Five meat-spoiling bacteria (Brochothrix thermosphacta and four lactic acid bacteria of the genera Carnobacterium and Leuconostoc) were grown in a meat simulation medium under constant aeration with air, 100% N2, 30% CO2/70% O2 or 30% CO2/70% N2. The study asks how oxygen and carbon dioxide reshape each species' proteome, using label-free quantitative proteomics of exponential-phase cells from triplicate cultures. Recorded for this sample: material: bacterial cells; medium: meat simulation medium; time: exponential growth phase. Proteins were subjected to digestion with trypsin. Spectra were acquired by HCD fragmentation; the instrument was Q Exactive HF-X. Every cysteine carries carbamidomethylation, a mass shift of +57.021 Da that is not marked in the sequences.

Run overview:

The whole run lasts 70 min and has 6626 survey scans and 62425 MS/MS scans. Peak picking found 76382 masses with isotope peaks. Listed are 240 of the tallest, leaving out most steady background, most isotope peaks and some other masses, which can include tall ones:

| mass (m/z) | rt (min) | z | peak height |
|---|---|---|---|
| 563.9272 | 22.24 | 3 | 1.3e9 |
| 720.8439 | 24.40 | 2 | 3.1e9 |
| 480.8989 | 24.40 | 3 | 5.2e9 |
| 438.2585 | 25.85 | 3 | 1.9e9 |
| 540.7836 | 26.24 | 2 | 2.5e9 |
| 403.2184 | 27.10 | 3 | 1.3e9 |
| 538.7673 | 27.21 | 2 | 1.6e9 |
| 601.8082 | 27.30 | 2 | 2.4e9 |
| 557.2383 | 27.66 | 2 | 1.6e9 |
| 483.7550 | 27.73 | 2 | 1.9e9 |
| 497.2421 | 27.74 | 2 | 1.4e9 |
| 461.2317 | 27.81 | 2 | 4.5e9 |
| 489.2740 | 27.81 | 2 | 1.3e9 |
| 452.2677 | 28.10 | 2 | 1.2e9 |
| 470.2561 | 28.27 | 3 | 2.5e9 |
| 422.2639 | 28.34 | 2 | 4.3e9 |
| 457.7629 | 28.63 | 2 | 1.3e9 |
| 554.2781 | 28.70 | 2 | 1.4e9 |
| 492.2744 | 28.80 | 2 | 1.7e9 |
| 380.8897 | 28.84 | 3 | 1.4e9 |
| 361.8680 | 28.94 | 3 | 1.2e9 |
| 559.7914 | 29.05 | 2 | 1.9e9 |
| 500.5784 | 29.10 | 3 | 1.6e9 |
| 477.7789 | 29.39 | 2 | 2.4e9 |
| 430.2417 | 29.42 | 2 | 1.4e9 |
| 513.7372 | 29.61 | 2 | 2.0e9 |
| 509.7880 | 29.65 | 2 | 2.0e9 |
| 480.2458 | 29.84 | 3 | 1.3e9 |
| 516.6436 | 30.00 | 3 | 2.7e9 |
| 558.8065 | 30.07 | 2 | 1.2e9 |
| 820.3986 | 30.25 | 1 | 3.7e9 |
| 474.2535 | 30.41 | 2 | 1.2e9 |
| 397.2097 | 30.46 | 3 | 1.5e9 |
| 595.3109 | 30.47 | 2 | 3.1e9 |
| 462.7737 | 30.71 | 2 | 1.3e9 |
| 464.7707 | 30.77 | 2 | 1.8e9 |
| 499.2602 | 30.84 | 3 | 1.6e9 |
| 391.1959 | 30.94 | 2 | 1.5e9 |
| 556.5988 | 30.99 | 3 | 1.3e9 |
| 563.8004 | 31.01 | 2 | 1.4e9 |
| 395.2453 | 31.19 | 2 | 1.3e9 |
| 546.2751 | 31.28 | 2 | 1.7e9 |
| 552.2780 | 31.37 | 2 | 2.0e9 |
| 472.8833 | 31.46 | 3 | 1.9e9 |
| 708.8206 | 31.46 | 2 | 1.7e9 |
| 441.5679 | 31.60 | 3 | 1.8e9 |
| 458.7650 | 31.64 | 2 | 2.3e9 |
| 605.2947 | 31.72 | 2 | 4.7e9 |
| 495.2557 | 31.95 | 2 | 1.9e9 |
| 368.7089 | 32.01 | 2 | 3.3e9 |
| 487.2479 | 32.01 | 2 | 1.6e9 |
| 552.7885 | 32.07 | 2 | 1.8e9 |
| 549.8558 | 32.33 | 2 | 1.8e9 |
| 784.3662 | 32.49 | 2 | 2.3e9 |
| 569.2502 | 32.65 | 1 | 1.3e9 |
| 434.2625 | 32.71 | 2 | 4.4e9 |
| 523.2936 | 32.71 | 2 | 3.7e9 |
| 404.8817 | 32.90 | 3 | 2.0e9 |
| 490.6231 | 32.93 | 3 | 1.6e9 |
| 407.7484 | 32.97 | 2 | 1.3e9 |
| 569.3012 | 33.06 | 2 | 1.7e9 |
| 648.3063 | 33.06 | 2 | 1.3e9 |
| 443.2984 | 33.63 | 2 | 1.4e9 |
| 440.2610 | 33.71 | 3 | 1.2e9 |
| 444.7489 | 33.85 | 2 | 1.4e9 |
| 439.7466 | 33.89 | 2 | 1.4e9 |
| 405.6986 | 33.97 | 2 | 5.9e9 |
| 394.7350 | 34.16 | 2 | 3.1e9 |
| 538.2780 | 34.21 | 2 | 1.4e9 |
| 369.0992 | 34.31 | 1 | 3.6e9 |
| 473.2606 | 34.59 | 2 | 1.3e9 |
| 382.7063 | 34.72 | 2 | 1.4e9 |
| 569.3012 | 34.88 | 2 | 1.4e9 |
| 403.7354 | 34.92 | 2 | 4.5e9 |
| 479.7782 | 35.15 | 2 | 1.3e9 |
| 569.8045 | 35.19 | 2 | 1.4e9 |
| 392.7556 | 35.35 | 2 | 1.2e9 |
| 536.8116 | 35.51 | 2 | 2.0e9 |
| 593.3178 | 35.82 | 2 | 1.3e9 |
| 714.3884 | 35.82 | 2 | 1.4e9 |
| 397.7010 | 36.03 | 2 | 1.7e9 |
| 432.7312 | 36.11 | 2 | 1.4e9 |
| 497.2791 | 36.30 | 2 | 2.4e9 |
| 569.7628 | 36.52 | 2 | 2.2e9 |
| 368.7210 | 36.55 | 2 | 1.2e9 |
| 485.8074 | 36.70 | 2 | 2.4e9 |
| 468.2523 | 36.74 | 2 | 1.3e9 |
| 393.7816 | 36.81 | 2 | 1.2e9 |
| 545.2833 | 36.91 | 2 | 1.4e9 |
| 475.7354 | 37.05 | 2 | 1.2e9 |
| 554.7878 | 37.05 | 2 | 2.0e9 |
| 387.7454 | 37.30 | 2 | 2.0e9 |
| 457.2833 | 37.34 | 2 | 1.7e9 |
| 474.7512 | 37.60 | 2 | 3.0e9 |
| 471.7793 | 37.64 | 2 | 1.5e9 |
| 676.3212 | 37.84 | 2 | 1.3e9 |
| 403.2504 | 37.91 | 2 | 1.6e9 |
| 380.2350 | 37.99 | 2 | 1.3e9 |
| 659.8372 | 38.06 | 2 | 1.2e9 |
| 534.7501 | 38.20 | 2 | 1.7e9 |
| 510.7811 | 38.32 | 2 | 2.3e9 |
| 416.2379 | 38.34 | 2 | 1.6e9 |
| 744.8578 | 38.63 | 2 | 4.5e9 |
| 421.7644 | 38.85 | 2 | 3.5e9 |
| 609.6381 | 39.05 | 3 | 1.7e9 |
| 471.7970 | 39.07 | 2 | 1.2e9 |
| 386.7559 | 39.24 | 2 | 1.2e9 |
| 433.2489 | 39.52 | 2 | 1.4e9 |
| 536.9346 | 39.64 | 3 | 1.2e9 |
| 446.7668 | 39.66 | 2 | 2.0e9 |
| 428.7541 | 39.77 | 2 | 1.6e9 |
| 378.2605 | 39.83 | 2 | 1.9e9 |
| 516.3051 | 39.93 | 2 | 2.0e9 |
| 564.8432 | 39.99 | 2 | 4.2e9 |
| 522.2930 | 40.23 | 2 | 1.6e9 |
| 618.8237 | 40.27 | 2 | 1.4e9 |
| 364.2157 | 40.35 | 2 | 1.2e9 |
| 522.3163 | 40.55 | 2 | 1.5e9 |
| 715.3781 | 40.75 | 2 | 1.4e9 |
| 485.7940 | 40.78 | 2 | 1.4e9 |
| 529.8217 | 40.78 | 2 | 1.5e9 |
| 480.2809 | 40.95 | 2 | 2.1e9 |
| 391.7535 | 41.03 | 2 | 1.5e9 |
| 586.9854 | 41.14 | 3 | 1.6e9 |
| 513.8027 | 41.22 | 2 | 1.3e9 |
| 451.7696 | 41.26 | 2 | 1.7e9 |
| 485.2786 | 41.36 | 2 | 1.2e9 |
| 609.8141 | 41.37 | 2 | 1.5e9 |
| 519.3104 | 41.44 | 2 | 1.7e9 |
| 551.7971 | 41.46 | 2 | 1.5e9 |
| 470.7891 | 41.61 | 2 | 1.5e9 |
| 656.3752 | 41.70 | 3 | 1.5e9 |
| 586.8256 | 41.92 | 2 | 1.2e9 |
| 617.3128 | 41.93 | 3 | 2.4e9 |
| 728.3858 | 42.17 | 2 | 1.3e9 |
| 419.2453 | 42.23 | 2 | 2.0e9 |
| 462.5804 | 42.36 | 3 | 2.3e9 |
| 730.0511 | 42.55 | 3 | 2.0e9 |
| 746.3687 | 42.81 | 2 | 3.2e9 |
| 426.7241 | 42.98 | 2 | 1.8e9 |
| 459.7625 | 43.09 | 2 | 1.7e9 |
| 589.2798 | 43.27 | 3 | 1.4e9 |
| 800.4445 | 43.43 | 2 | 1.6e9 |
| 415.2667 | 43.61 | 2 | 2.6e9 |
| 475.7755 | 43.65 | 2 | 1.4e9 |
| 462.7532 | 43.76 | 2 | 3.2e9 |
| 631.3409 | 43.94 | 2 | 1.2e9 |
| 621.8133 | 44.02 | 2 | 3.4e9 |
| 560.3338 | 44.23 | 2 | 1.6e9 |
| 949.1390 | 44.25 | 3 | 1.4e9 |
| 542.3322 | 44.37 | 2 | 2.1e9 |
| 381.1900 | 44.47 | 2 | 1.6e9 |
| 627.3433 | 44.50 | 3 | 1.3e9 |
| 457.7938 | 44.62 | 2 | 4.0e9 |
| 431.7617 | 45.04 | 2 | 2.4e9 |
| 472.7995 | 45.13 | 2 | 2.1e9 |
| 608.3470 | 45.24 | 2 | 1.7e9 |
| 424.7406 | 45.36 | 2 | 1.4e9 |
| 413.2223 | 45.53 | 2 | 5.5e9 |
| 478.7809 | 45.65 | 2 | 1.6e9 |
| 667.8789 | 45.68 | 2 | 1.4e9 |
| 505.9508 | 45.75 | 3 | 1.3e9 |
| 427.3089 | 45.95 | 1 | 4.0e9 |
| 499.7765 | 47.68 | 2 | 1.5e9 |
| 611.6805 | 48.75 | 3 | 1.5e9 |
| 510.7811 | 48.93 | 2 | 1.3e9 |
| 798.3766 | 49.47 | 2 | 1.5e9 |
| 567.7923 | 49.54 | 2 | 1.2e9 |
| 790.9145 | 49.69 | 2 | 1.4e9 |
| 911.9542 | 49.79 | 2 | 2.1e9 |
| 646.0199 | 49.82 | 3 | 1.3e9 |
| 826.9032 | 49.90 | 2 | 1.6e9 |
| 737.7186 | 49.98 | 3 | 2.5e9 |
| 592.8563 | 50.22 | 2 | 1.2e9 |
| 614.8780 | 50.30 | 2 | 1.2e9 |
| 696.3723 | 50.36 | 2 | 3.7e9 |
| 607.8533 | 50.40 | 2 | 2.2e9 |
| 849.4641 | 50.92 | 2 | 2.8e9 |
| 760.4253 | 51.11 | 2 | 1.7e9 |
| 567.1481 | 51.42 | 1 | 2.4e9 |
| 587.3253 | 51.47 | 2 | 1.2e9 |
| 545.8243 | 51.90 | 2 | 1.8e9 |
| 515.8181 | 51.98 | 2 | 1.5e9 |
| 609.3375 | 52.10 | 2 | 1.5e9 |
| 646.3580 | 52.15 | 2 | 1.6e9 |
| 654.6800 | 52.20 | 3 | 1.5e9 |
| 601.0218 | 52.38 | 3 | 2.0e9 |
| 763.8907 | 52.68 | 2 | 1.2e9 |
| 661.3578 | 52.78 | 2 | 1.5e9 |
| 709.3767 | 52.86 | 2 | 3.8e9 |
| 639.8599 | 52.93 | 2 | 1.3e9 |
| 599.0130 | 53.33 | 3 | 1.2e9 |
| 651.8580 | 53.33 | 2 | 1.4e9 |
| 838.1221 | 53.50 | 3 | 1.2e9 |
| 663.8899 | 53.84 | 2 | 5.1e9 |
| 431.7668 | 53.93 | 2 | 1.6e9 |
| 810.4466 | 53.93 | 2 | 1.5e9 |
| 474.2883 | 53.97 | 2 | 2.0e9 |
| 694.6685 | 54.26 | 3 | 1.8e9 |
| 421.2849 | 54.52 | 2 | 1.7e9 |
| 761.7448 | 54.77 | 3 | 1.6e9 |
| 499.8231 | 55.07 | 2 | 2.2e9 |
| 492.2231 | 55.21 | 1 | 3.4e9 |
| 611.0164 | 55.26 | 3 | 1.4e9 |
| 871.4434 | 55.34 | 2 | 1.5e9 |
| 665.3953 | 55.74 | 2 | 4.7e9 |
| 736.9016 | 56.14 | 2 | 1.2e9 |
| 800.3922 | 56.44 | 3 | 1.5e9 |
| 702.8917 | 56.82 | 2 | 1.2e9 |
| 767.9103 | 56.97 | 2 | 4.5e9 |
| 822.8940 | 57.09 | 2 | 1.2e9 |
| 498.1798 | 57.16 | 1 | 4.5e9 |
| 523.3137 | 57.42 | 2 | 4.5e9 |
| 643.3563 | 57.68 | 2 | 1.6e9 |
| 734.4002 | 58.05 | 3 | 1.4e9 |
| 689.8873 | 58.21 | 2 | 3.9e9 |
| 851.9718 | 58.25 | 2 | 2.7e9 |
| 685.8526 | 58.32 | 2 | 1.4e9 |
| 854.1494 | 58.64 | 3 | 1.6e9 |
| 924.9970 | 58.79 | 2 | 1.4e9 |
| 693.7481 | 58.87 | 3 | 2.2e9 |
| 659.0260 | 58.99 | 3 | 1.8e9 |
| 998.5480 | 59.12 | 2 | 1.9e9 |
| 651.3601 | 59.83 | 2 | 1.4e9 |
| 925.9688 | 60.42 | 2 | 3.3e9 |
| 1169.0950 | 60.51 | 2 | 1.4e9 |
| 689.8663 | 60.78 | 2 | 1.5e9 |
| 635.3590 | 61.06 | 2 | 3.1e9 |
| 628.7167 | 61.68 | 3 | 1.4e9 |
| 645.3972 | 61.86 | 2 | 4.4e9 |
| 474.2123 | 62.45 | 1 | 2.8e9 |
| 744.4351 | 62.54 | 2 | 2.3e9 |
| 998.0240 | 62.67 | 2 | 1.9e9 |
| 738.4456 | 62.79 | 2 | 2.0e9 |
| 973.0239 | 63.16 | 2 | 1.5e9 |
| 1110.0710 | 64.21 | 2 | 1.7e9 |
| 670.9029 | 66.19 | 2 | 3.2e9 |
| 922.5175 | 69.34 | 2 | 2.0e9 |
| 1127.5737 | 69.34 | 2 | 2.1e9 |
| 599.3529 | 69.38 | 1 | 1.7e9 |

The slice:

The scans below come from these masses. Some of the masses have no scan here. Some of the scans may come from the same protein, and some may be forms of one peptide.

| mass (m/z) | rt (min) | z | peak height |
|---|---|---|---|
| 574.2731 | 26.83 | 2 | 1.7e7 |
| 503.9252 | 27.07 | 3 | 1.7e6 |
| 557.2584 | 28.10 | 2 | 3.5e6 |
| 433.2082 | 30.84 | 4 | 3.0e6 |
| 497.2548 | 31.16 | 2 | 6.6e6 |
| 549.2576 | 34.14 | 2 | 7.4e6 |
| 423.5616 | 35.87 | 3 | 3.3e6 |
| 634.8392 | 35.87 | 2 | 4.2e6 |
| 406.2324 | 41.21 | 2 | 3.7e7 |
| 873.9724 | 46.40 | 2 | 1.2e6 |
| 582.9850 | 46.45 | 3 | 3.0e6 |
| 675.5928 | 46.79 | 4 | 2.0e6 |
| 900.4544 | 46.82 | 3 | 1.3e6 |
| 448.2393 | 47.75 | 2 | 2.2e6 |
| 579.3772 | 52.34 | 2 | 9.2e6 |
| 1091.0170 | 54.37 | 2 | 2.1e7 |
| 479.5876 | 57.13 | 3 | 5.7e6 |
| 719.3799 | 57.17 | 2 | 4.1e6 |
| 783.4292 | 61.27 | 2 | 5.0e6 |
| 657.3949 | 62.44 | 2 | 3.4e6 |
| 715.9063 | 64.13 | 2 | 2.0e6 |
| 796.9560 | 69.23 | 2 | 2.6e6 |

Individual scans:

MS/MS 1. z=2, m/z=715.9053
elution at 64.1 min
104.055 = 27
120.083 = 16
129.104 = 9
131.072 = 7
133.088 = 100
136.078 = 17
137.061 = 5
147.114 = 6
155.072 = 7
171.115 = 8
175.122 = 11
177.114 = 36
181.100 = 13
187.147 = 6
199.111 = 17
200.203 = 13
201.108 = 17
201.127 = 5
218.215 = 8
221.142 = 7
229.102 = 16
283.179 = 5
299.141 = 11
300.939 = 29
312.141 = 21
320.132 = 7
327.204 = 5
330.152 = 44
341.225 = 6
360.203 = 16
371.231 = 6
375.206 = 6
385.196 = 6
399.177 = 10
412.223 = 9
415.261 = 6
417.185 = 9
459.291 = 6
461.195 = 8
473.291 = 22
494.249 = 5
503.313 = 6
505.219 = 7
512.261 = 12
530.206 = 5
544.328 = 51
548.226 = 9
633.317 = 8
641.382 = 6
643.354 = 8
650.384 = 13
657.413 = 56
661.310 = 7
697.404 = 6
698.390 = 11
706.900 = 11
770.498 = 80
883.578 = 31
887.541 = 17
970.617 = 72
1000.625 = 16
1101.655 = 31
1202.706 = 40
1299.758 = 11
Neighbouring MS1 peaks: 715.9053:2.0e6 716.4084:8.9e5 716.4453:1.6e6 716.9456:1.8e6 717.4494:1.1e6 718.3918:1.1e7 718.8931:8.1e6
Annotated peaks:
mz,ion
175.122,y1 +R
360.203,y3 +AN
473.291,y4 +I
544.328,y5 +A
657.413,y6 +L
770.498,y7 +L
883.578,y8 +I
970.617,y9 +S
1101.655,y10 +M
1202.706,y11 +T
1299.758,y12 +P
650.384,y12²⁺
229.102,b2 +MP
330.152,b3 +T
461.195,b4 +M
548.226,b5 +S
661.310,b6 +I
641.382,y12-H2O²⁺
312.141,b3-H2O
201.108,a2
633.317,a6
706.900,parent-H2O²⁺
171.115,internal PT-CO
181.100,internal PT-H2O
199.111,internal PT
201.127,internal SI
320.132,internal TMS
417.185,internal PTMS
643.354,internal PTMSIL
104.055,Imm-M
Sequence: MPTMSILLAIANR (prob. 0.99)

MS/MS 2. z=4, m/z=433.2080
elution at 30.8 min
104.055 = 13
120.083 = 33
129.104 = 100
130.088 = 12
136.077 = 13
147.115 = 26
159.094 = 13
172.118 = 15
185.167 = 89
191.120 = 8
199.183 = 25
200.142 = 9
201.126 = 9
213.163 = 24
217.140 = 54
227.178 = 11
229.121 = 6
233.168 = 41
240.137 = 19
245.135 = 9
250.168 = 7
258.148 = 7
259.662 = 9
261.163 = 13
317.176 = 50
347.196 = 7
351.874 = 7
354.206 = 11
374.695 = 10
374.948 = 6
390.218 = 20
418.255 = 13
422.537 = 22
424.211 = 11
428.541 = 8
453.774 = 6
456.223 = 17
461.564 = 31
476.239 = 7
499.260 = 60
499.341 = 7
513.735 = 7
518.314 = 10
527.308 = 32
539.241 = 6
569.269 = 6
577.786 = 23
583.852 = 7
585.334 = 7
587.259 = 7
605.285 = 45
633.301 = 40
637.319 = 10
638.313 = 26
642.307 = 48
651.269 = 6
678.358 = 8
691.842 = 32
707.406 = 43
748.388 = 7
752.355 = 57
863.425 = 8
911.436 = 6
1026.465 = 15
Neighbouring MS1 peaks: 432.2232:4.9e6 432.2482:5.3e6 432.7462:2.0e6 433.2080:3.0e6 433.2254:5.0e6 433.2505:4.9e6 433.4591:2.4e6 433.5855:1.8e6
Annotated peaks: no ion series assigned
Sequence: none found

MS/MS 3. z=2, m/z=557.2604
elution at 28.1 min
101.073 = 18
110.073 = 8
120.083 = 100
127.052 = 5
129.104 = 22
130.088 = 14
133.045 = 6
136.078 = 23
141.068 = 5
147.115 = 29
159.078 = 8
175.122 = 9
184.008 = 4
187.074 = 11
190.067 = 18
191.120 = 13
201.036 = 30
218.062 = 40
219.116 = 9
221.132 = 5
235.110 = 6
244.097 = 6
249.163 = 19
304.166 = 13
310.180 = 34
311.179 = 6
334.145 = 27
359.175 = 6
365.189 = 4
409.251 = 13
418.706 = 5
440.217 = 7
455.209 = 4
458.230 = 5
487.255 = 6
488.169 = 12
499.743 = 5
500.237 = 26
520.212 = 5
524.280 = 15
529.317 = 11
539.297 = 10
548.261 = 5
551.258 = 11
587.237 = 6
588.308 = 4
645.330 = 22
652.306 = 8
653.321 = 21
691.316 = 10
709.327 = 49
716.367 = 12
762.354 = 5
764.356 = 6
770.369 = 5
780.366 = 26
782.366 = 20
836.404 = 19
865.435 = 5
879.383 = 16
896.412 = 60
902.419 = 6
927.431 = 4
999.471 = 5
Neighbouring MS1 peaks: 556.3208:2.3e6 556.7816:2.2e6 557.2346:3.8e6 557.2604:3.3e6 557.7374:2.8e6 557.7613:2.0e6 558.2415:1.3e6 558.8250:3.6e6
Annotated peaks:
mz,ion
147.115,y1 +K
365.189,y3 +M(ox)A
551.258,y5 +GE
652.306,y6 +T
709.327,y7 +G
780.366,y8 +A
927.431,y9 +F
187.074,b2 +AD
334.145,b3 +F
129.104,y1-H2O
130.088,y1-NH3
487.255,y5-CH4SO
588.308,y6-CH4SO
645.330,y7-CH4SO
691.316,y7-H2O
716.367,y8-CH4SO
762.354,y8-H2O
159.078,a2
120.083,Imm-F
Sequence: ADFAGTGEM(ox)AK (prob. 0.90)
Probably co-isolated: GCNEEDVYK, 2+, precursor 557.24. Ions: b2 218.062, y2 310.180, y3 409.251, y4 524.280, y5 653.321, y6 782.366, y7 896.412

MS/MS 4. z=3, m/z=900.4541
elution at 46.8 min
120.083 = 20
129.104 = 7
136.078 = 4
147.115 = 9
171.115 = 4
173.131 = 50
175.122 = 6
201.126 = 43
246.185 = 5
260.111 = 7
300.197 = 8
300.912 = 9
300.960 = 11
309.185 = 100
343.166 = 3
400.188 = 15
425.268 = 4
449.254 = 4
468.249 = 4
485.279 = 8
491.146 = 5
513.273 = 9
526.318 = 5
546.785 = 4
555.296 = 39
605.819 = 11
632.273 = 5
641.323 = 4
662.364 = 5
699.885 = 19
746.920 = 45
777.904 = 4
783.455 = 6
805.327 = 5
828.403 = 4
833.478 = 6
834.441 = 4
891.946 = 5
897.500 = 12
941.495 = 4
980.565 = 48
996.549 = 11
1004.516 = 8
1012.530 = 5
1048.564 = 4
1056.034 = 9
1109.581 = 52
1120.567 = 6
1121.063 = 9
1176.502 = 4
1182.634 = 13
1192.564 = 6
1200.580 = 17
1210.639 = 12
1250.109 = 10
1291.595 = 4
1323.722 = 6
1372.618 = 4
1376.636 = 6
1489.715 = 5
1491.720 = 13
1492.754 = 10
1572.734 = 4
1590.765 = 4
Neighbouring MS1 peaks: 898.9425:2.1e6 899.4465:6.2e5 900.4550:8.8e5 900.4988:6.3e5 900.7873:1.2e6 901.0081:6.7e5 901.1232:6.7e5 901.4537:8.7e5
Annotated peaks:
mz,ion
175.122,y1 +R
425.268,y3 +HI
526.318,y4 +T
783.455,y7 +GSL
897.500,y8 +N
449.254,y8²⁺
1012.530,y9 +D
1109.581,y10 +P
555.296,y10²⁺
1210.639,y11 +T
605.819,y11²⁺
1323.722,y12 +L
662.364,y12²⁺
1056.034,y19²⁺
1120.567,y20²⁺ +E
1200.580,y21²⁺ +C
1250.109,y22²⁺ +V
201.126,b2 +SI
300.197,b3 +V
632.273,b11²⁺
1376.636,b12 +I
1489.715,b13 +L
1590.765,b14 +T
546.785,y10-NH3²⁺
173.131,a2
260.111,internal VC
136.078,Imm-Y
1121.063,y20²⁺ M+1
Sequence: SIVCETESGHYILTPDNGSLTHIR (prob. 0.99)

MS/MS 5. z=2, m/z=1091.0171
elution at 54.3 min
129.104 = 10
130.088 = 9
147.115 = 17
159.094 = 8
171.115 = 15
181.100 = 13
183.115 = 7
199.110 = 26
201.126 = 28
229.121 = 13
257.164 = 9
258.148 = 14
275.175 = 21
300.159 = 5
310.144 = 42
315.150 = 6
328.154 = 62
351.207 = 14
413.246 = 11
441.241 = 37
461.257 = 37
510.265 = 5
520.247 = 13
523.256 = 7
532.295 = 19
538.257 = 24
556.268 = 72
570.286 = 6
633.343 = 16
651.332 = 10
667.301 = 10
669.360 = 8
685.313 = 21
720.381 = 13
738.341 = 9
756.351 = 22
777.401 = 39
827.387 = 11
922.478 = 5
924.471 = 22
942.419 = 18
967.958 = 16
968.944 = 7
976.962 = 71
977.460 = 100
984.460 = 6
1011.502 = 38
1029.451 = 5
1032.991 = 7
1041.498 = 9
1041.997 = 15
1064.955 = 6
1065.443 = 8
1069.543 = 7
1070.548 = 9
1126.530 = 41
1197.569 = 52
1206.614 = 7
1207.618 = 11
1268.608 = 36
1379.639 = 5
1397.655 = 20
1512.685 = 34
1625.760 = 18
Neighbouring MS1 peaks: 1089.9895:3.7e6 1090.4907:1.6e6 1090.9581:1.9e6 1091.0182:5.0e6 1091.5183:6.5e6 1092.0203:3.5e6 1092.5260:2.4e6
Annotated peaks:
mz,ion
147.115,y1 +K
275.175,y2 +Q
461.257,y3 +W
532.295,y4 +A
633.343,y5 +T
720.381,y6 +S
777.401,y7 +G
924.471,y8 +F
1011.502,y9 +S
1126.530,y10 +D
1197.569,y11 +A
1268.608,y12 +A
1397.655,y13 +E
1512.685,y14 +D
1625.760,y15 +L
976.962,y18²⁺ +PTE
229.121,b2 +EV
556.268,b5 +PTE
669.360,b6 +L
984.460,b9 +DEA
129.104,y1-H2O
130.088,y1-NH3
257.164,y2-H2O
258.148,y2-NH3
1379.639,y13-H2O
967.958,y18-H2O²⁺
538.257,b5-H2O
201.126,a2
171.115,internal PT-CO
181.100,internal PT-H2O
199.110,internal PT
310.144,internal PTE-H2O
315.150,internal WQ
328.154,internal PTE
441.241,internal PTEL
685.313,internal PTELDE
159.094,Imm-W
977.460,y18²⁺ M+1
Sequence: EVPTELDEAADSFGSTAWQK (prob. 0.99)

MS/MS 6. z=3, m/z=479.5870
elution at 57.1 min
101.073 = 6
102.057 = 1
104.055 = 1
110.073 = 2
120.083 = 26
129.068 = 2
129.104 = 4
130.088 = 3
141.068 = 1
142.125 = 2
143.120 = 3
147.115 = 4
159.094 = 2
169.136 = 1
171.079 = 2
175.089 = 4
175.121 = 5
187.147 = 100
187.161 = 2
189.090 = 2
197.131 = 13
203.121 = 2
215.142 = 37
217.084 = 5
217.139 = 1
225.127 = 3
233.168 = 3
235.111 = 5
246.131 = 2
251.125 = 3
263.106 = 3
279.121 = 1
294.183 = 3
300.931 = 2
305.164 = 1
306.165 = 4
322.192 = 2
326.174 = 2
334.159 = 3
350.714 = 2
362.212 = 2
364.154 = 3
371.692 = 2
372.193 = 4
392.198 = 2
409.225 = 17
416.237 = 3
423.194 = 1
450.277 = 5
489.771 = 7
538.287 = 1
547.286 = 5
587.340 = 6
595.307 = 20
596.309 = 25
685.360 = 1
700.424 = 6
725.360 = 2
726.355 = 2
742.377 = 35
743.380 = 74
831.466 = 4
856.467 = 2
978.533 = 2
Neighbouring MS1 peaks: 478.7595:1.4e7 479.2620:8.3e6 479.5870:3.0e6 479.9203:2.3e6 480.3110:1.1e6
Annotated peaks:
mz,ion
147.115,y1 +K
294.183,y2 +F
197.131,y3²⁺ +V
450.277,y4 +G
587.340,y5 +H
700.424,y6 +L
350.714,y6²⁺
831.466,y7 +M
416.237,y7²⁺
978.533,y8 +F
489.771,y8²⁺
547.286,y9²⁺ +D
129.104,y1-H2O
130.088,y1-NH3
225.127,b2-H2O
326.174,b3-H2O
102.057,a1
215.142,a2
364.154,internal TDF
104.055,Imm-M
110.073,Imm-H
120.083,Imm-F
Sequence: ELTDFMLHGVFK (prob. 0.99)

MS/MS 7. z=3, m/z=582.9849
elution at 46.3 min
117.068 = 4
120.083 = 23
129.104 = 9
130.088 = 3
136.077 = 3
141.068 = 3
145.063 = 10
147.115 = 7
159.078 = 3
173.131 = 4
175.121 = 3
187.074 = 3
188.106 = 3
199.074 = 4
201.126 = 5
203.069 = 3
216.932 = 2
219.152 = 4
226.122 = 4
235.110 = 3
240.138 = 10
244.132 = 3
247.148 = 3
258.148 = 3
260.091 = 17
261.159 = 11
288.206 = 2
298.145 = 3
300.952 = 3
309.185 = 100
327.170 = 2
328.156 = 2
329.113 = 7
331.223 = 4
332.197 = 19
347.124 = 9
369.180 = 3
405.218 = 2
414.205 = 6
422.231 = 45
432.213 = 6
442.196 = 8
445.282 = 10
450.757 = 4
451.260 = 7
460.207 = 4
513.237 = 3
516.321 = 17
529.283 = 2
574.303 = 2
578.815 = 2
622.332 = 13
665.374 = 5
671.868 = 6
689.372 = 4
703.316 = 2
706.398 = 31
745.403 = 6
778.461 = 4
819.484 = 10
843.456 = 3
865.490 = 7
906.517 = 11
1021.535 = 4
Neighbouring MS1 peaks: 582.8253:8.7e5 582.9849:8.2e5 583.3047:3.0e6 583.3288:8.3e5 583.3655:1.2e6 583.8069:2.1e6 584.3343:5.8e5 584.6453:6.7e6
Annotated peaks:
mz,ion
175.121,y1 +R
331.223,y2 +R
689.372,y6
843.456,y8 +PG
422.231,y8²⁺
529.283,y10²⁺ +VD
578.815,y11²⁺ +V
622.332,y12²⁺ +S
671.868,y13²⁺ +V
745.403,y14²⁺ +F
159.078,b2 +GT
258.148,b3 +V
405.218,b4 +F
141.068,b2-H2O
240.138,b3-H2O
226.122,internal VGS-H2O
244.132,internal VGS
260.091,internal GSD
369.180,internal VDPG
513.237,internal PGVGSD
120.083,Imm-F
Sequence: GTVFVSVVDPGVGSDRR (prob. 0.99)

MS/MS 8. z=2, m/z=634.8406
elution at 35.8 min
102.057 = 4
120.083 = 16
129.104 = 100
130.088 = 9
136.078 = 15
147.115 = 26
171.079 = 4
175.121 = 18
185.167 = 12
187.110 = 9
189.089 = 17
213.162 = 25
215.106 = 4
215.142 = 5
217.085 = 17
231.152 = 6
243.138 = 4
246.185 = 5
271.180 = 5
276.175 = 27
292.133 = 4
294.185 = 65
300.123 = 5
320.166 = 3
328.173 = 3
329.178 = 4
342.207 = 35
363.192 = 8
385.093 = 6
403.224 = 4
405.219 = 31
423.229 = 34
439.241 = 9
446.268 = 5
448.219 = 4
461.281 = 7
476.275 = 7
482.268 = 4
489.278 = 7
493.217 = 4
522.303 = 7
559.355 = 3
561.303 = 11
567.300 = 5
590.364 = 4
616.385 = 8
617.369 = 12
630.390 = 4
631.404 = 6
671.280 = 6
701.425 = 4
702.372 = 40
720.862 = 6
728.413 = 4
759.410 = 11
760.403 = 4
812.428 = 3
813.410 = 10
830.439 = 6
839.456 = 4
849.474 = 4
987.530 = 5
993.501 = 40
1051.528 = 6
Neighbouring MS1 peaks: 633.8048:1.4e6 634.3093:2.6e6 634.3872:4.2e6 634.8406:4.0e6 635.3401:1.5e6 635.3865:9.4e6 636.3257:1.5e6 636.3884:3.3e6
Annotated peaks:
mz,ion
147.115,y1 +K
363.192,y3 +SE
476.275,y4 +L
702.372,y6 +PE
830.439,y7 +Q
561.303,y9²⁺ +KY
276.175,b2 +FK
439.241,b3 +Y
567.300,b4 +Q
993.501,b8
129.104,y1-H2O
130.088,y1-NH3
812.428,y7-H2O
813.410,y7-NH3
102.057,Imm-E
120.083,Imm-F
136.078,Imm-Y
Sequence: FKYQPELSEK (prob. 0.99)
Probably co-isolated: SESDM(ox)AALAEVK, 2+, precursor 633.81. Ions: b2 217.085, y2 246.185, y4 446.268, y5 559.355, y6 630.390, y7 701.425

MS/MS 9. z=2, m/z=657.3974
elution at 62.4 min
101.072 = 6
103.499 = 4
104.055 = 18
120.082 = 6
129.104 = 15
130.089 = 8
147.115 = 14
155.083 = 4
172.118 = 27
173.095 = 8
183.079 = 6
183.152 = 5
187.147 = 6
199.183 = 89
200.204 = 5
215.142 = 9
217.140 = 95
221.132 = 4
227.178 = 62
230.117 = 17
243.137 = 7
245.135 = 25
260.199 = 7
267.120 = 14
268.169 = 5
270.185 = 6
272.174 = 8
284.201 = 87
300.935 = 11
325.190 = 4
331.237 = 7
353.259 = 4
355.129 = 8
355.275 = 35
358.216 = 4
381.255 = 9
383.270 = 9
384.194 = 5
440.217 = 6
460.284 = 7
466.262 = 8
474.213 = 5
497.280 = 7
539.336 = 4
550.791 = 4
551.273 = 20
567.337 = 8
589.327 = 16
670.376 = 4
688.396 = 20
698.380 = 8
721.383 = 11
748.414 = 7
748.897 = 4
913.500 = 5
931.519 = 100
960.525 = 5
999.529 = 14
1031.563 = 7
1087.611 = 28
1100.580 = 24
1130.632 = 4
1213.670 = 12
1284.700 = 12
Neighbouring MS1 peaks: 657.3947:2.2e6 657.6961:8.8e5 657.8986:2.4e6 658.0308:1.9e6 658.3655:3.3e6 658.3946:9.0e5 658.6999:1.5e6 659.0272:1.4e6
Annotated peaks:
mz,ion
147.115,y1 +K
551.273,y4 +WMS
721.383,y6 +GI
931.519,y8 +PL
466.262,y8²⁺
1087.611,y10 +GV
227.178,b2 +II
284.201,b3 +G
383.270,b4 +V
129.104,y1-H2O
130.089,y1-NH3
913.500,y8-H2O
199.183,a2
355.275,a4
268.169,internal PLG
270.185,internal IGV
381.255,internal PLGI
567.337,internal PLGIW
698.380,internal PLGIWM
104.055,Imm-M
Sequence: IIGVPLGIWMSK (prob. 0.99)

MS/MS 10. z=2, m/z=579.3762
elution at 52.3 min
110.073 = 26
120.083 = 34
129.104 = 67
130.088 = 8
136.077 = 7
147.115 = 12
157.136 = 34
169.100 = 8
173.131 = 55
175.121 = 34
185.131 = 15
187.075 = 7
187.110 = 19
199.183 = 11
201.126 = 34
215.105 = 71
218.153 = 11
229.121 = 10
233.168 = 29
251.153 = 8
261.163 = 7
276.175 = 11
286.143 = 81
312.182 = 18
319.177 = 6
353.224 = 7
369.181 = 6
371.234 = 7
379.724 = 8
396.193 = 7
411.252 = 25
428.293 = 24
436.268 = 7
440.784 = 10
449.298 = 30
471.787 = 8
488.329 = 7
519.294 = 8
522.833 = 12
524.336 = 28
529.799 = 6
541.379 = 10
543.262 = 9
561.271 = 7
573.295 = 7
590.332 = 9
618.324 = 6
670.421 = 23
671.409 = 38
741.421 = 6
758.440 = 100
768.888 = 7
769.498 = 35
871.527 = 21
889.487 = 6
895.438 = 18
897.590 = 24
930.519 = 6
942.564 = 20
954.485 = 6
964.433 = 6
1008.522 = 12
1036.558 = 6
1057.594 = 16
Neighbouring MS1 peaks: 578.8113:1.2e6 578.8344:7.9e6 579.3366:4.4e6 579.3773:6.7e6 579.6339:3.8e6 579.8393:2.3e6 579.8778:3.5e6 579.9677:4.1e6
Annotated peaks:
mz,ion
147.115,y1 +K
218.153,y2 +A
428.293,y4 +PL
541.379,y5 +L
670.421,y6 +E
769.498,y7 +V
897.590,y8 +K
449.298,y8²⁺
522.833,y9²⁺ +F
261.163,b2 +LF
488.329,b4 +KV
129.104,y1-H2O
130.088,y1-NH3
201.126,y2-NH3
440.784,y8-NH3²⁺
233.168,a2
120.083,Imm-F
Sequence: LFKVELPLAK (prob. 0.75) / LFKVELPIAK (prob. 0.25)
These differ only by I and L, which have the same mass.
Probably co-isolated: VDALSFIVHR, 2+, precursor 578.83. Ions: y1 175.121, b2 215.105, b3 286.143, y2 312.182, y3 411.252, y4 524.336, y5 671.409, y6 758.440, y7 871.527, y8 942.564, y9 1057.594

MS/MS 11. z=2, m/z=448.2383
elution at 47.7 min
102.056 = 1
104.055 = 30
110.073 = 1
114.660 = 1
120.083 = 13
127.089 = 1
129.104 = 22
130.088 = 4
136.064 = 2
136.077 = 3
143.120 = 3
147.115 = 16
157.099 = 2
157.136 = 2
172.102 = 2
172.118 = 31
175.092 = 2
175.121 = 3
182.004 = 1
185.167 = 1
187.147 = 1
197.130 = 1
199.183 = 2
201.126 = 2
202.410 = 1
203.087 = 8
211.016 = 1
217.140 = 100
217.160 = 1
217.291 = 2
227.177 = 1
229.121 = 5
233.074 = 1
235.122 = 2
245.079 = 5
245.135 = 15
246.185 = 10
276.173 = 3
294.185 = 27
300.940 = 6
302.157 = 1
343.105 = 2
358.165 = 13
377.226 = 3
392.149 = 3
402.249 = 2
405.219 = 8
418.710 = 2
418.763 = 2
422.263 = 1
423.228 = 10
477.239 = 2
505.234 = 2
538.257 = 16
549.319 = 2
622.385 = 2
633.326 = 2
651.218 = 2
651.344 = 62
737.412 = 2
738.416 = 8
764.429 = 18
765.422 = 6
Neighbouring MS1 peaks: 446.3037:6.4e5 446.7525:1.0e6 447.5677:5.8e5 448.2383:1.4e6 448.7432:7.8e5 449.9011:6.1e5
Annotated peaks:
mz,ion
147.115,y1 +K
294.185,y2 +F
423.228,y3 +E
538.257,y4 +D
651.344,y5 +I
764.429,y6 +I
245.135,b2 +MI
129.104,y1-H2O
130.088,y1-NH3
276.173,y2-H2O
405.219,y3-H2O
633.326,y5-H2O
217.140,a2
199.183,internal II-CO
201.126,internal ID-CO
227.177,internal II
229.121,internal ID
245.079,internal DE
358.165,internal IDE
392.149,internal DEF
505.234,internal IDEF
102.056,Imm-E
104.055,Imm-M
120.083,Imm-F
Sequence: MIIDEFK (prob. 0.99)

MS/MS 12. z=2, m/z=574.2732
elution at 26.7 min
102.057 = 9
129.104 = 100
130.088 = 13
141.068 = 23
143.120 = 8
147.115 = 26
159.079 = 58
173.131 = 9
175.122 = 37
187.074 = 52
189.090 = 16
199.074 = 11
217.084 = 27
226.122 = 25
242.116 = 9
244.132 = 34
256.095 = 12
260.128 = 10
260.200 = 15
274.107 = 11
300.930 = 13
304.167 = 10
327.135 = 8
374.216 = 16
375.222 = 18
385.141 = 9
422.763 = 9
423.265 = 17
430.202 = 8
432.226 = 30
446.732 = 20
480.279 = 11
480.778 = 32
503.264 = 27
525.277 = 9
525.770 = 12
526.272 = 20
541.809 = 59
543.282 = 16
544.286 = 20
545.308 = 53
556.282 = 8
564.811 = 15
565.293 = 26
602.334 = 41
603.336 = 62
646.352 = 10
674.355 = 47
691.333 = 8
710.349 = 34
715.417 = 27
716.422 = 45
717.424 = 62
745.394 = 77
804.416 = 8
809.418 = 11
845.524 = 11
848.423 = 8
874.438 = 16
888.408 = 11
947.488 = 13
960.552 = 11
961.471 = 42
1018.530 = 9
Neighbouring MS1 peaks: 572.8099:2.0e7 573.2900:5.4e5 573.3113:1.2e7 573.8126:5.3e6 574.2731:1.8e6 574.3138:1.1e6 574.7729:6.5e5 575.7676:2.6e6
Annotated peaks:
mz,ion
175.122,y1 +R
304.167,y2 +E
432.226,y3 +Q
545.308,y4 +I
674.355,y5 +E
745.394,y6 +A
874.438,y7 +E
961.471,y8 +S
187.074,b2 +GE
274.107,b3 +S
256.095,b3-H2O
385.141,b4-H2O
159.079,a2
102.057,Imm-E
Sequence: GESEAEIQER (prob. 0.99)
Probably co-isolated: GEDKLVEAQR, 2+, precursor 572.81. Ions: b4 430.202, y4 503.264, b5 543.282, y5 602.334, y6 715.417

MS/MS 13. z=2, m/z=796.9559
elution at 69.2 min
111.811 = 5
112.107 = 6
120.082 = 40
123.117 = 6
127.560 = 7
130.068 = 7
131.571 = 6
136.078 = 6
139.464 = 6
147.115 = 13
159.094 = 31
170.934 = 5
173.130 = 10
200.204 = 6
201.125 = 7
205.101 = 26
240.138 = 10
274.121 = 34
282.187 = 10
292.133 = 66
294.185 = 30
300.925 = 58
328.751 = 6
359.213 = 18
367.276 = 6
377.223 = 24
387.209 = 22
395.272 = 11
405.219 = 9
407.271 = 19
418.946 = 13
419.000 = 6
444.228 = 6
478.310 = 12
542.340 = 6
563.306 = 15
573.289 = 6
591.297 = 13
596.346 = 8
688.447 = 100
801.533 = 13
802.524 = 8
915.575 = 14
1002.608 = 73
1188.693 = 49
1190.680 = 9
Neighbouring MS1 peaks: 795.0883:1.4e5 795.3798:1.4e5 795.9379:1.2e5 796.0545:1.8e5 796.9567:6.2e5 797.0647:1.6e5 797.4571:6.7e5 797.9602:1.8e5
Annotated peaks:
mz,ion
147.115,y1 +K
294.185,y2 +F
407.271,y3 +L
478.310,y4 +A
688.447,y6 +PL
801.533,y7 +I
915.575,y8 +N
1002.608,y9 +S
1188.693,y10 +W
205.101,b2 +FG
292.133,b3 +S
405.219,b4 +L
591.297,b5 +W
274.121,b3-H2O
387.209,b4-H2O
573.289,b5-H2O
377.223,a4
563.306,a5
173.130,internal SL-CO
201.125,internal SL
282.187,internal PLA
395.272,internal IPLA
444.228,internal GSLW
542.340,internal PLALF
120.082,Imm-F
159.094,Imm-W
Sequence: FGSLWSNIPLALFK (prob. 0.99)

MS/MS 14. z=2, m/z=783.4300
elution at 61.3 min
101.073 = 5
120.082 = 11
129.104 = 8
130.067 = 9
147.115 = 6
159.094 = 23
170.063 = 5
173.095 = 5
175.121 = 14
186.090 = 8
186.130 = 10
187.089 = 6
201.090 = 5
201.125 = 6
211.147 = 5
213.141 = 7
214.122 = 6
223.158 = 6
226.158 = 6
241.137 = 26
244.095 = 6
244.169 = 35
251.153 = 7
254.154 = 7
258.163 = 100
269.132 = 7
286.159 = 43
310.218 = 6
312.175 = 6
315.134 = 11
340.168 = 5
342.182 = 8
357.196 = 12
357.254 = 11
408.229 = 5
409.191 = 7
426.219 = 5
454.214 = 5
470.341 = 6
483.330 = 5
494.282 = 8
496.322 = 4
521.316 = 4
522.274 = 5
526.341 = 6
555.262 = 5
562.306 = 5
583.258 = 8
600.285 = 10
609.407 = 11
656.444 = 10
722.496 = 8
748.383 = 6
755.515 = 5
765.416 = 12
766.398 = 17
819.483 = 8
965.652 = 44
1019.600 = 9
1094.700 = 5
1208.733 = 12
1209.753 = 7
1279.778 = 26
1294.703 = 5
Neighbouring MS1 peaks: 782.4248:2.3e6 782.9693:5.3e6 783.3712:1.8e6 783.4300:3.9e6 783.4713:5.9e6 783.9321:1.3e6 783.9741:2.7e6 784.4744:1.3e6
Annotated peaks:
mz,ion
147.115,y1 +K
408.229,y4 +GFG
521.316,y5 +L
819.483,y8 +AQV
1019.600,y10 +TV
1294.703,y13 +SGM
129.104,y1-H2O
254.154,b3-H2O
244.169,a3
101.073,Imm-Q
120.082,Imm-F
Sequence: ASISGMTVAQVLGFGK (prob. 0.90)
Probably co-isolated: WVANEPLVSVILPK, 2+, precursor 782.97. Ions: b2 286.159, b3 357.196, y3 357.254, y4 470.341, b5 600.285, y6 656.444, y7 755.515, y9 965.652, y10 1094.700, y12 1279.778

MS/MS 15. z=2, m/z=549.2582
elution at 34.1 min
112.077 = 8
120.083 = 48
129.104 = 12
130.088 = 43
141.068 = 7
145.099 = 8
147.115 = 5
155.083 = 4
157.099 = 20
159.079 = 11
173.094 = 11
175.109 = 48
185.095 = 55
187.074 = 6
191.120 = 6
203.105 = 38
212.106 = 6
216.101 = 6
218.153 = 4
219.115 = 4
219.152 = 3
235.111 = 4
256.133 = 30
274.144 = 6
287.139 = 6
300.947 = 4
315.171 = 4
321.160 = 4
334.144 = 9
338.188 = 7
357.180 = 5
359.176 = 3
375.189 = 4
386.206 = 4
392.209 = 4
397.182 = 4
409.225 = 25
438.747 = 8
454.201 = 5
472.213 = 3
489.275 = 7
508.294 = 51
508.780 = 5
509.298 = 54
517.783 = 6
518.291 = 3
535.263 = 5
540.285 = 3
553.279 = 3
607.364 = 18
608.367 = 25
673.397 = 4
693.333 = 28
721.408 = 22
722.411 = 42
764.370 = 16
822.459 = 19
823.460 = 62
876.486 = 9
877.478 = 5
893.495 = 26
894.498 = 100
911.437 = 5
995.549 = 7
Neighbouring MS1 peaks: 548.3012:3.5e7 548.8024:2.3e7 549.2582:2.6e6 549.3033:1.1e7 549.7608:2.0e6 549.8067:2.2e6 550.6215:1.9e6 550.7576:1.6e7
Against scan 3, the neutral mass is about 16.00 Da lighter. Shared peaks include that scan's b2, b3 and y1. Moved by the same mass: scan 3's y5 to 535.263, y7 to 693.333, y8 to 764.370, y9 to 911.437.
Annotated peaks:
mz,ion
147.115,y1 +K
218.153,y2 +A
535.263,y5 +GEM
693.333,y7 +GT
764.370,y8 +A
911.437,y9 +F
187.074,b2 +AD
334.144,b3 +F
129.104,y1-H2O
130.088,y1-NH3
159.079,a2
120.083,Imm-F
Sequence: ADFAGTGEMAK (prob. 0.99)

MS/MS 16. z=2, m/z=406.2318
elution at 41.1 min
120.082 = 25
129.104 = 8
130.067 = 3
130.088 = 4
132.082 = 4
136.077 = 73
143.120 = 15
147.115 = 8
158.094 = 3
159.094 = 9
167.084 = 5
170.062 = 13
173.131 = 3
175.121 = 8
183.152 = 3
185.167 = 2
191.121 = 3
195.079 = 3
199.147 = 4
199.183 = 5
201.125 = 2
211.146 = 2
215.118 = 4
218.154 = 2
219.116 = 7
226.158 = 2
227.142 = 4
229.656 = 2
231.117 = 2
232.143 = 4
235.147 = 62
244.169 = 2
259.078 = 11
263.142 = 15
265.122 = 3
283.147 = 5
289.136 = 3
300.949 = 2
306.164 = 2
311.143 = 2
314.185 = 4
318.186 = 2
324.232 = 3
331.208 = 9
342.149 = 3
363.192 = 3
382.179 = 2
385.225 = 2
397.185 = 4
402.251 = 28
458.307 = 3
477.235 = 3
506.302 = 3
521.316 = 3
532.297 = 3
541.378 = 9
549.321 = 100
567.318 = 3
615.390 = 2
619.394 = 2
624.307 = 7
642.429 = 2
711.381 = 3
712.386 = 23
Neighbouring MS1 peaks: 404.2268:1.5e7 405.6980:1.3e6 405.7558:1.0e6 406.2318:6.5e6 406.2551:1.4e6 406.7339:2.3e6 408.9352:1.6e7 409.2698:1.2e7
Annotated peaks:
mz,ion
175.121,y1 +R
232.143,y2 +G
402.251,y4 +AV
549.321,y5 +F
712.386,y6 +Y
263.142,b2 +VY
158.094,y1-NH3
215.118,y2-NH3
314.185,y3-NH3
385.225,y4-NH3
532.297,y5-NH3
235.147,a2
191.121,internal FA-CO
219.116,internal FA
283.147,internal YF-CO
311.143,internal YF
318.186,internal FAV
382.179,internal YFA
120.082,Imm-F
136.077,Imm-Y
Sequence: VYFAVGR (prob. 0.99)

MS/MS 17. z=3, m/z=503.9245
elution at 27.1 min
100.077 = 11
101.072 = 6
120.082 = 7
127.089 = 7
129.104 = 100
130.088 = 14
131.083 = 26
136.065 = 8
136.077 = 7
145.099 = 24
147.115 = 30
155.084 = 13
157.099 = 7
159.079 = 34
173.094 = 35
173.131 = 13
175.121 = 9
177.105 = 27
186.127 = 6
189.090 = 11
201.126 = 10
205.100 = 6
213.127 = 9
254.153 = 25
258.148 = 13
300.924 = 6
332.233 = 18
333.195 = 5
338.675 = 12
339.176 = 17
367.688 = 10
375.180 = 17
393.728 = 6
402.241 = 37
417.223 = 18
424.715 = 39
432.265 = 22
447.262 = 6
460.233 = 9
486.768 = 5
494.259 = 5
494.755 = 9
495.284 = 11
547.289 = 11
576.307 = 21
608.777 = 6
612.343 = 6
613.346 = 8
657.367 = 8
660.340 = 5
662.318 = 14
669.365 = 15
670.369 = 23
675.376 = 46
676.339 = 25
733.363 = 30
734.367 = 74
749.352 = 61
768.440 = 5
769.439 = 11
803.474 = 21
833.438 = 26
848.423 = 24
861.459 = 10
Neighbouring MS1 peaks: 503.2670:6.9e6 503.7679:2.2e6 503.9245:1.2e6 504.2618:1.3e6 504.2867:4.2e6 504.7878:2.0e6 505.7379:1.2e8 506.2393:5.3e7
Annotated peaks:
mz,ion
175.121,y1 +R
660.340,y6
159.079,b2 +AS
131.083,a2
101.072,Imm-Q
Sequence: ASQQGHQIEEVGAR (prob. 0.70) / anything else (prob. 0.30)

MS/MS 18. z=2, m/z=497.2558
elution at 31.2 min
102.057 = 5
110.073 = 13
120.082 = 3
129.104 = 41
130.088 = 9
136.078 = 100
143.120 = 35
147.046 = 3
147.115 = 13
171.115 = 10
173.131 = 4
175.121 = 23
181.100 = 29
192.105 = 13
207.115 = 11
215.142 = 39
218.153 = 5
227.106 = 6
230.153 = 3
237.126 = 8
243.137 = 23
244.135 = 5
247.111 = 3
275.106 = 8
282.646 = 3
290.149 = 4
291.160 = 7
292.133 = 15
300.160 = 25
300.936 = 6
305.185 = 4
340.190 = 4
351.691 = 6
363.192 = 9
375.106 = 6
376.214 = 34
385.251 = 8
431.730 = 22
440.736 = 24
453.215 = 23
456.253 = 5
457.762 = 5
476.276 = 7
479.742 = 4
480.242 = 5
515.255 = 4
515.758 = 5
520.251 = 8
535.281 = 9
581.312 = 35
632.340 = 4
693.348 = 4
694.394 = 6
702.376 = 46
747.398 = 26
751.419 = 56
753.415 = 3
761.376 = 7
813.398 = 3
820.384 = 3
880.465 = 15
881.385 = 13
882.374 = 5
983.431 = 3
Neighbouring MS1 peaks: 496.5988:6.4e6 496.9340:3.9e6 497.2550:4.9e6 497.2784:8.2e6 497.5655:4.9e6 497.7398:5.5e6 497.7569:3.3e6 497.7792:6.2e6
Relative to scan 8, the neutral mass is about 275.17 Da lighter. Shared peaks include scan 8's y1, y3, y4 and y6. Shifted by that mass: that scan's b4 to 292.133 (b2 here).
Annotated peaks:
mz,ion
147.115,y1 +K
363.192,y3 +SE
476.276,y4 +L
702.376,y6 +PE
351.691,y6²⁺
292.133,b2 +YQ
129.104,y1-H2O
130.088,y1-NH3
275.106,b2-NH3
340.190,internal PEL
102.057,Imm-E
136.078,Imm-Y
Sequence: YQPELSEK (prob. 0.98)
Probably co-isolated: LEGIKYDR, 2+, precursor 497.28. Ions: y1 175.121, b2 243.137, y2 290.149, b3 300.160, y3 453.215, y4 581.312, y5 694.394, y6 751.419, y7 880.465

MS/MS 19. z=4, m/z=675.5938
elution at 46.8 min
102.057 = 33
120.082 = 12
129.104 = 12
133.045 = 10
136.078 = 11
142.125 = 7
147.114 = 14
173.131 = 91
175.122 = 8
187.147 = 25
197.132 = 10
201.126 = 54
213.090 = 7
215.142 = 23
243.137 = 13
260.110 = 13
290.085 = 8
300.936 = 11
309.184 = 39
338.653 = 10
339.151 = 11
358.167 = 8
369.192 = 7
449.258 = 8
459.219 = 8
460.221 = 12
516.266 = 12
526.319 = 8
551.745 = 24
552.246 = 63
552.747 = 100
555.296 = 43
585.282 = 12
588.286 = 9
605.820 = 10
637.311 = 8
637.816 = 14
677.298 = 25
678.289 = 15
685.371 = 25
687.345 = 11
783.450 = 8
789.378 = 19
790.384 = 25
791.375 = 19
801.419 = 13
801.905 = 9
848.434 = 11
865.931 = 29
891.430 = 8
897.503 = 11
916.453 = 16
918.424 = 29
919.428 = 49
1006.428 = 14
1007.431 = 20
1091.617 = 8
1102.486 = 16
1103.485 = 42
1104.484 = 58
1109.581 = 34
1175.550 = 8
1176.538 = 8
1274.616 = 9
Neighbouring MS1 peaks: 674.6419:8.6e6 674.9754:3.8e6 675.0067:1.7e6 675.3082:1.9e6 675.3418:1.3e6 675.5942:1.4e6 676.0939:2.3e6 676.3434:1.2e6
The same neutral mass as scan 4, in a different charge state and at about the same time. The peaks in common include that scan's y1, y4, y7, y8, y8²⁺, y10, y10²⁺ and y11²⁺.
Annotated peaks:
mz,ion
175.122,y1 +R
526.319,y4 +THI
783.450,y7 +GSL
897.503,y8 +N
449.258,y8²⁺
1109.581,y10 +PD
555.296,y10²⁺
605.820,y11²⁺ +T
201.126,b2 +SI
173.131,a2
102.057,Imm-E
133.045,Imm-C(cam)
136.078,Imm-Y
Sequence: SIVCETESGHYILTPDNGSLTHIR (prob. 0.90)

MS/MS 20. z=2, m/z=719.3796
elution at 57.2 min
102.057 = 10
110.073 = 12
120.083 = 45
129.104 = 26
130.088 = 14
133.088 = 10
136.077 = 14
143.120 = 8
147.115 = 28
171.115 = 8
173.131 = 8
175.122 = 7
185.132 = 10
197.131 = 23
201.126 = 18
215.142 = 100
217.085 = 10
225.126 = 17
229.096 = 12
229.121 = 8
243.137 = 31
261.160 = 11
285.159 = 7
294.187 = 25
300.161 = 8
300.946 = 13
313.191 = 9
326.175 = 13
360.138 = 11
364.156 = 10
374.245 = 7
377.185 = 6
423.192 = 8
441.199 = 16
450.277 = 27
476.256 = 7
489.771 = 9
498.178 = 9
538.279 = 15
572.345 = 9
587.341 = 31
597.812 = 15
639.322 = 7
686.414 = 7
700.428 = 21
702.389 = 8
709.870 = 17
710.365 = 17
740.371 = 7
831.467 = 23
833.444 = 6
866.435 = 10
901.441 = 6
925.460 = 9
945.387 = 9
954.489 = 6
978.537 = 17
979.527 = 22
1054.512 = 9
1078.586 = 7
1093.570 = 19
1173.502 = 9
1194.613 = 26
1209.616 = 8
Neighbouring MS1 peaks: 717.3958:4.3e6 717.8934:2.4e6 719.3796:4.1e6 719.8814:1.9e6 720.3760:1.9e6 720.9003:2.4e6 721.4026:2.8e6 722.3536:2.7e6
Annotated peaks:
mz,ion
147.115,y1 +K
294.187,y2 +F
450.277,y4 +GV
587.341,y5 +H
700.428,y6 +L
831.467,y7 +M
978.537,y8 +F
489.771,y8²⁺
1093.570,y9 +D
1194.613,y10 +T
597.812,y10²⁺
243.137,b2 +EL
129.104,y1-H2O
130.088,y1-NH3
538.279,y9-H2O²⁺
225.126,b2-H2O
326.175,b3-H2O
441.199,b4-H2O
102.057,a1
215.142,a2
709.870,parent-H2O²⁺
710.365,parent-NH3²⁺
217.085,internal TD
364.156,internal TDF
110.073,Imm-H
120.083,Imm-F
Sequence: ELTDFMLHGVFK with an M+1 precursor (prob. 0.99)

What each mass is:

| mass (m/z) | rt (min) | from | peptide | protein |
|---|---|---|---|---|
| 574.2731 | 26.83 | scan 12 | GESEAEIQER | BtpA/SgcQ family protein (A0AAW9JXK3) |
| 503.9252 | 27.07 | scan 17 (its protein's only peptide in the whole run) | ASQQGHQIEEVGAR (uncertain) | ilvC, if the peptide is right (rests on one peptide) |
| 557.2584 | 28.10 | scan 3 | ADFAGTGEM(ox)AK | 3-oxoacyl-ACP reductase (A0AAW9JWG1) |
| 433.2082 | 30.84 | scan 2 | unknown | - |
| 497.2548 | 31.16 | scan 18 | YQPELSEK | BtpA/SgcQ family protein (A0AAW9JXK3) |
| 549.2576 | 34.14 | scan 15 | ADFAGTGEMAK | 3-oxoacyl-ACP reductase (A0AAW9JWG1) |
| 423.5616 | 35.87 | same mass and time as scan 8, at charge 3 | FKYQPELSEK | BtpA/SgcQ family protein (A0AAW9JXK3) |
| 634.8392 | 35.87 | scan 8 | FKYQPELSEK | BtpA/SgcQ family protein (A0AAW9JXK3) |
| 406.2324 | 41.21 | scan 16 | VYFAVGR | Proline/glycine betaine ABC transporter permease (A0AAW9K947) |
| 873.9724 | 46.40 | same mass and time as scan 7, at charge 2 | GTVFVSVVDPGVGSDRR | S-adenosyl-l-methionine hydroxide adenosyltransferase family protein (A0AAW9K209) |
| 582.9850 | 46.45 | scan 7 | GTVFVSVVDPGVGSDRR | S-adenosyl-l-methionine hydroxide adenosyltransferase family protein (A0AAW9K209) |
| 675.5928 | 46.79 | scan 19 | SIVCETESGHYILTPDNGSLTHIR | S-adenosyl-l-methionine hydroxide adenosyltransferase family protein (A0AAW9K209) |
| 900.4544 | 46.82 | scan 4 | SIVCETESGHYILTPDNGSLTHIR | S-adenosyl-l-methionine hydroxide adenosyltransferase family protein (A0AAW9K209) |
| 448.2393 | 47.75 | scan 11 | MIIDEFK | 3-oxoacyl-ACP reductase (A0AAW9JWG1) |
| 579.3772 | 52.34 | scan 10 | LFKVELPLAK (I or L uncertain) | Proline/glycine betaine ABC transporter permease (A0AAW9K947) |
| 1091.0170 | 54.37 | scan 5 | EVPTELDEAADSFGSTAWQK | Proline/glycine betaine ABC transporter permease (A0AAW9K947) |
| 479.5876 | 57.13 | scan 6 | ELTDFMLHGVFK | TetR/AcrR family transcriptional regulator (A0AAW9K5Q6) |
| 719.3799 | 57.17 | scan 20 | ELTDFMLHGVFK with an M+1 precursor | TetR/AcrR family transcriptional regulator (A0AAW9K5Q6) |
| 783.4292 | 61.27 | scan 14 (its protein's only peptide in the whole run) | ASISGMTVAQVLGFGK | P-II family nitrogen regulator (A0AAW9JY73) (rests on one peptide) |
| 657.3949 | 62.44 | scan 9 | IIGVPLGIWMSK | Proline/glycine betaine ABC transporter permease (A0AAW9K947) |
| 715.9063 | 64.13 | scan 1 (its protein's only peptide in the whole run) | MPTMSILLAIANR | Helix-turn-helix transcriptional regulator (A0AAW9K0H0) (rests on one peptide) |
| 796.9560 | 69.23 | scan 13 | FGSLWSNIPLALFK | S-adenosyl-l-methionine hydroxide adenosyltransferase family protein (A0AAW9K209) |

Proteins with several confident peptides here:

- Scans 3, 11 and 15: 2 peptides of 3-oxoacyl-ACP reductase (RAK27_14920, A0AAW9JWG1). These scans cover residues 1-7 and 198-208 of its 254 residues.
- Scans 4, 7, 13 and 19: 3 peptides of S-adenosyl-l-methionine hydroxide adenosyltransferase family protein (RAK27_03765, A0AAW9K209). These scans cover residues 63-103 and 188-201 of its 285 residues.
- Scans 5, 9, 10 and 16: 4 peptides of Proline/glycine betaine ABC transporter permease (RAK27_16965, A0AAW9K947). These scans cover residues 109-120, 180-209 and 242-248 of its 282 residues.
- Scans 8, 12 and 18: 3 peptides of BtpA/SgcQ family protein (RAK27_00275, A0AAW9JXK3). These scans cover residues 25-34 and 139-148 of its 248 residues.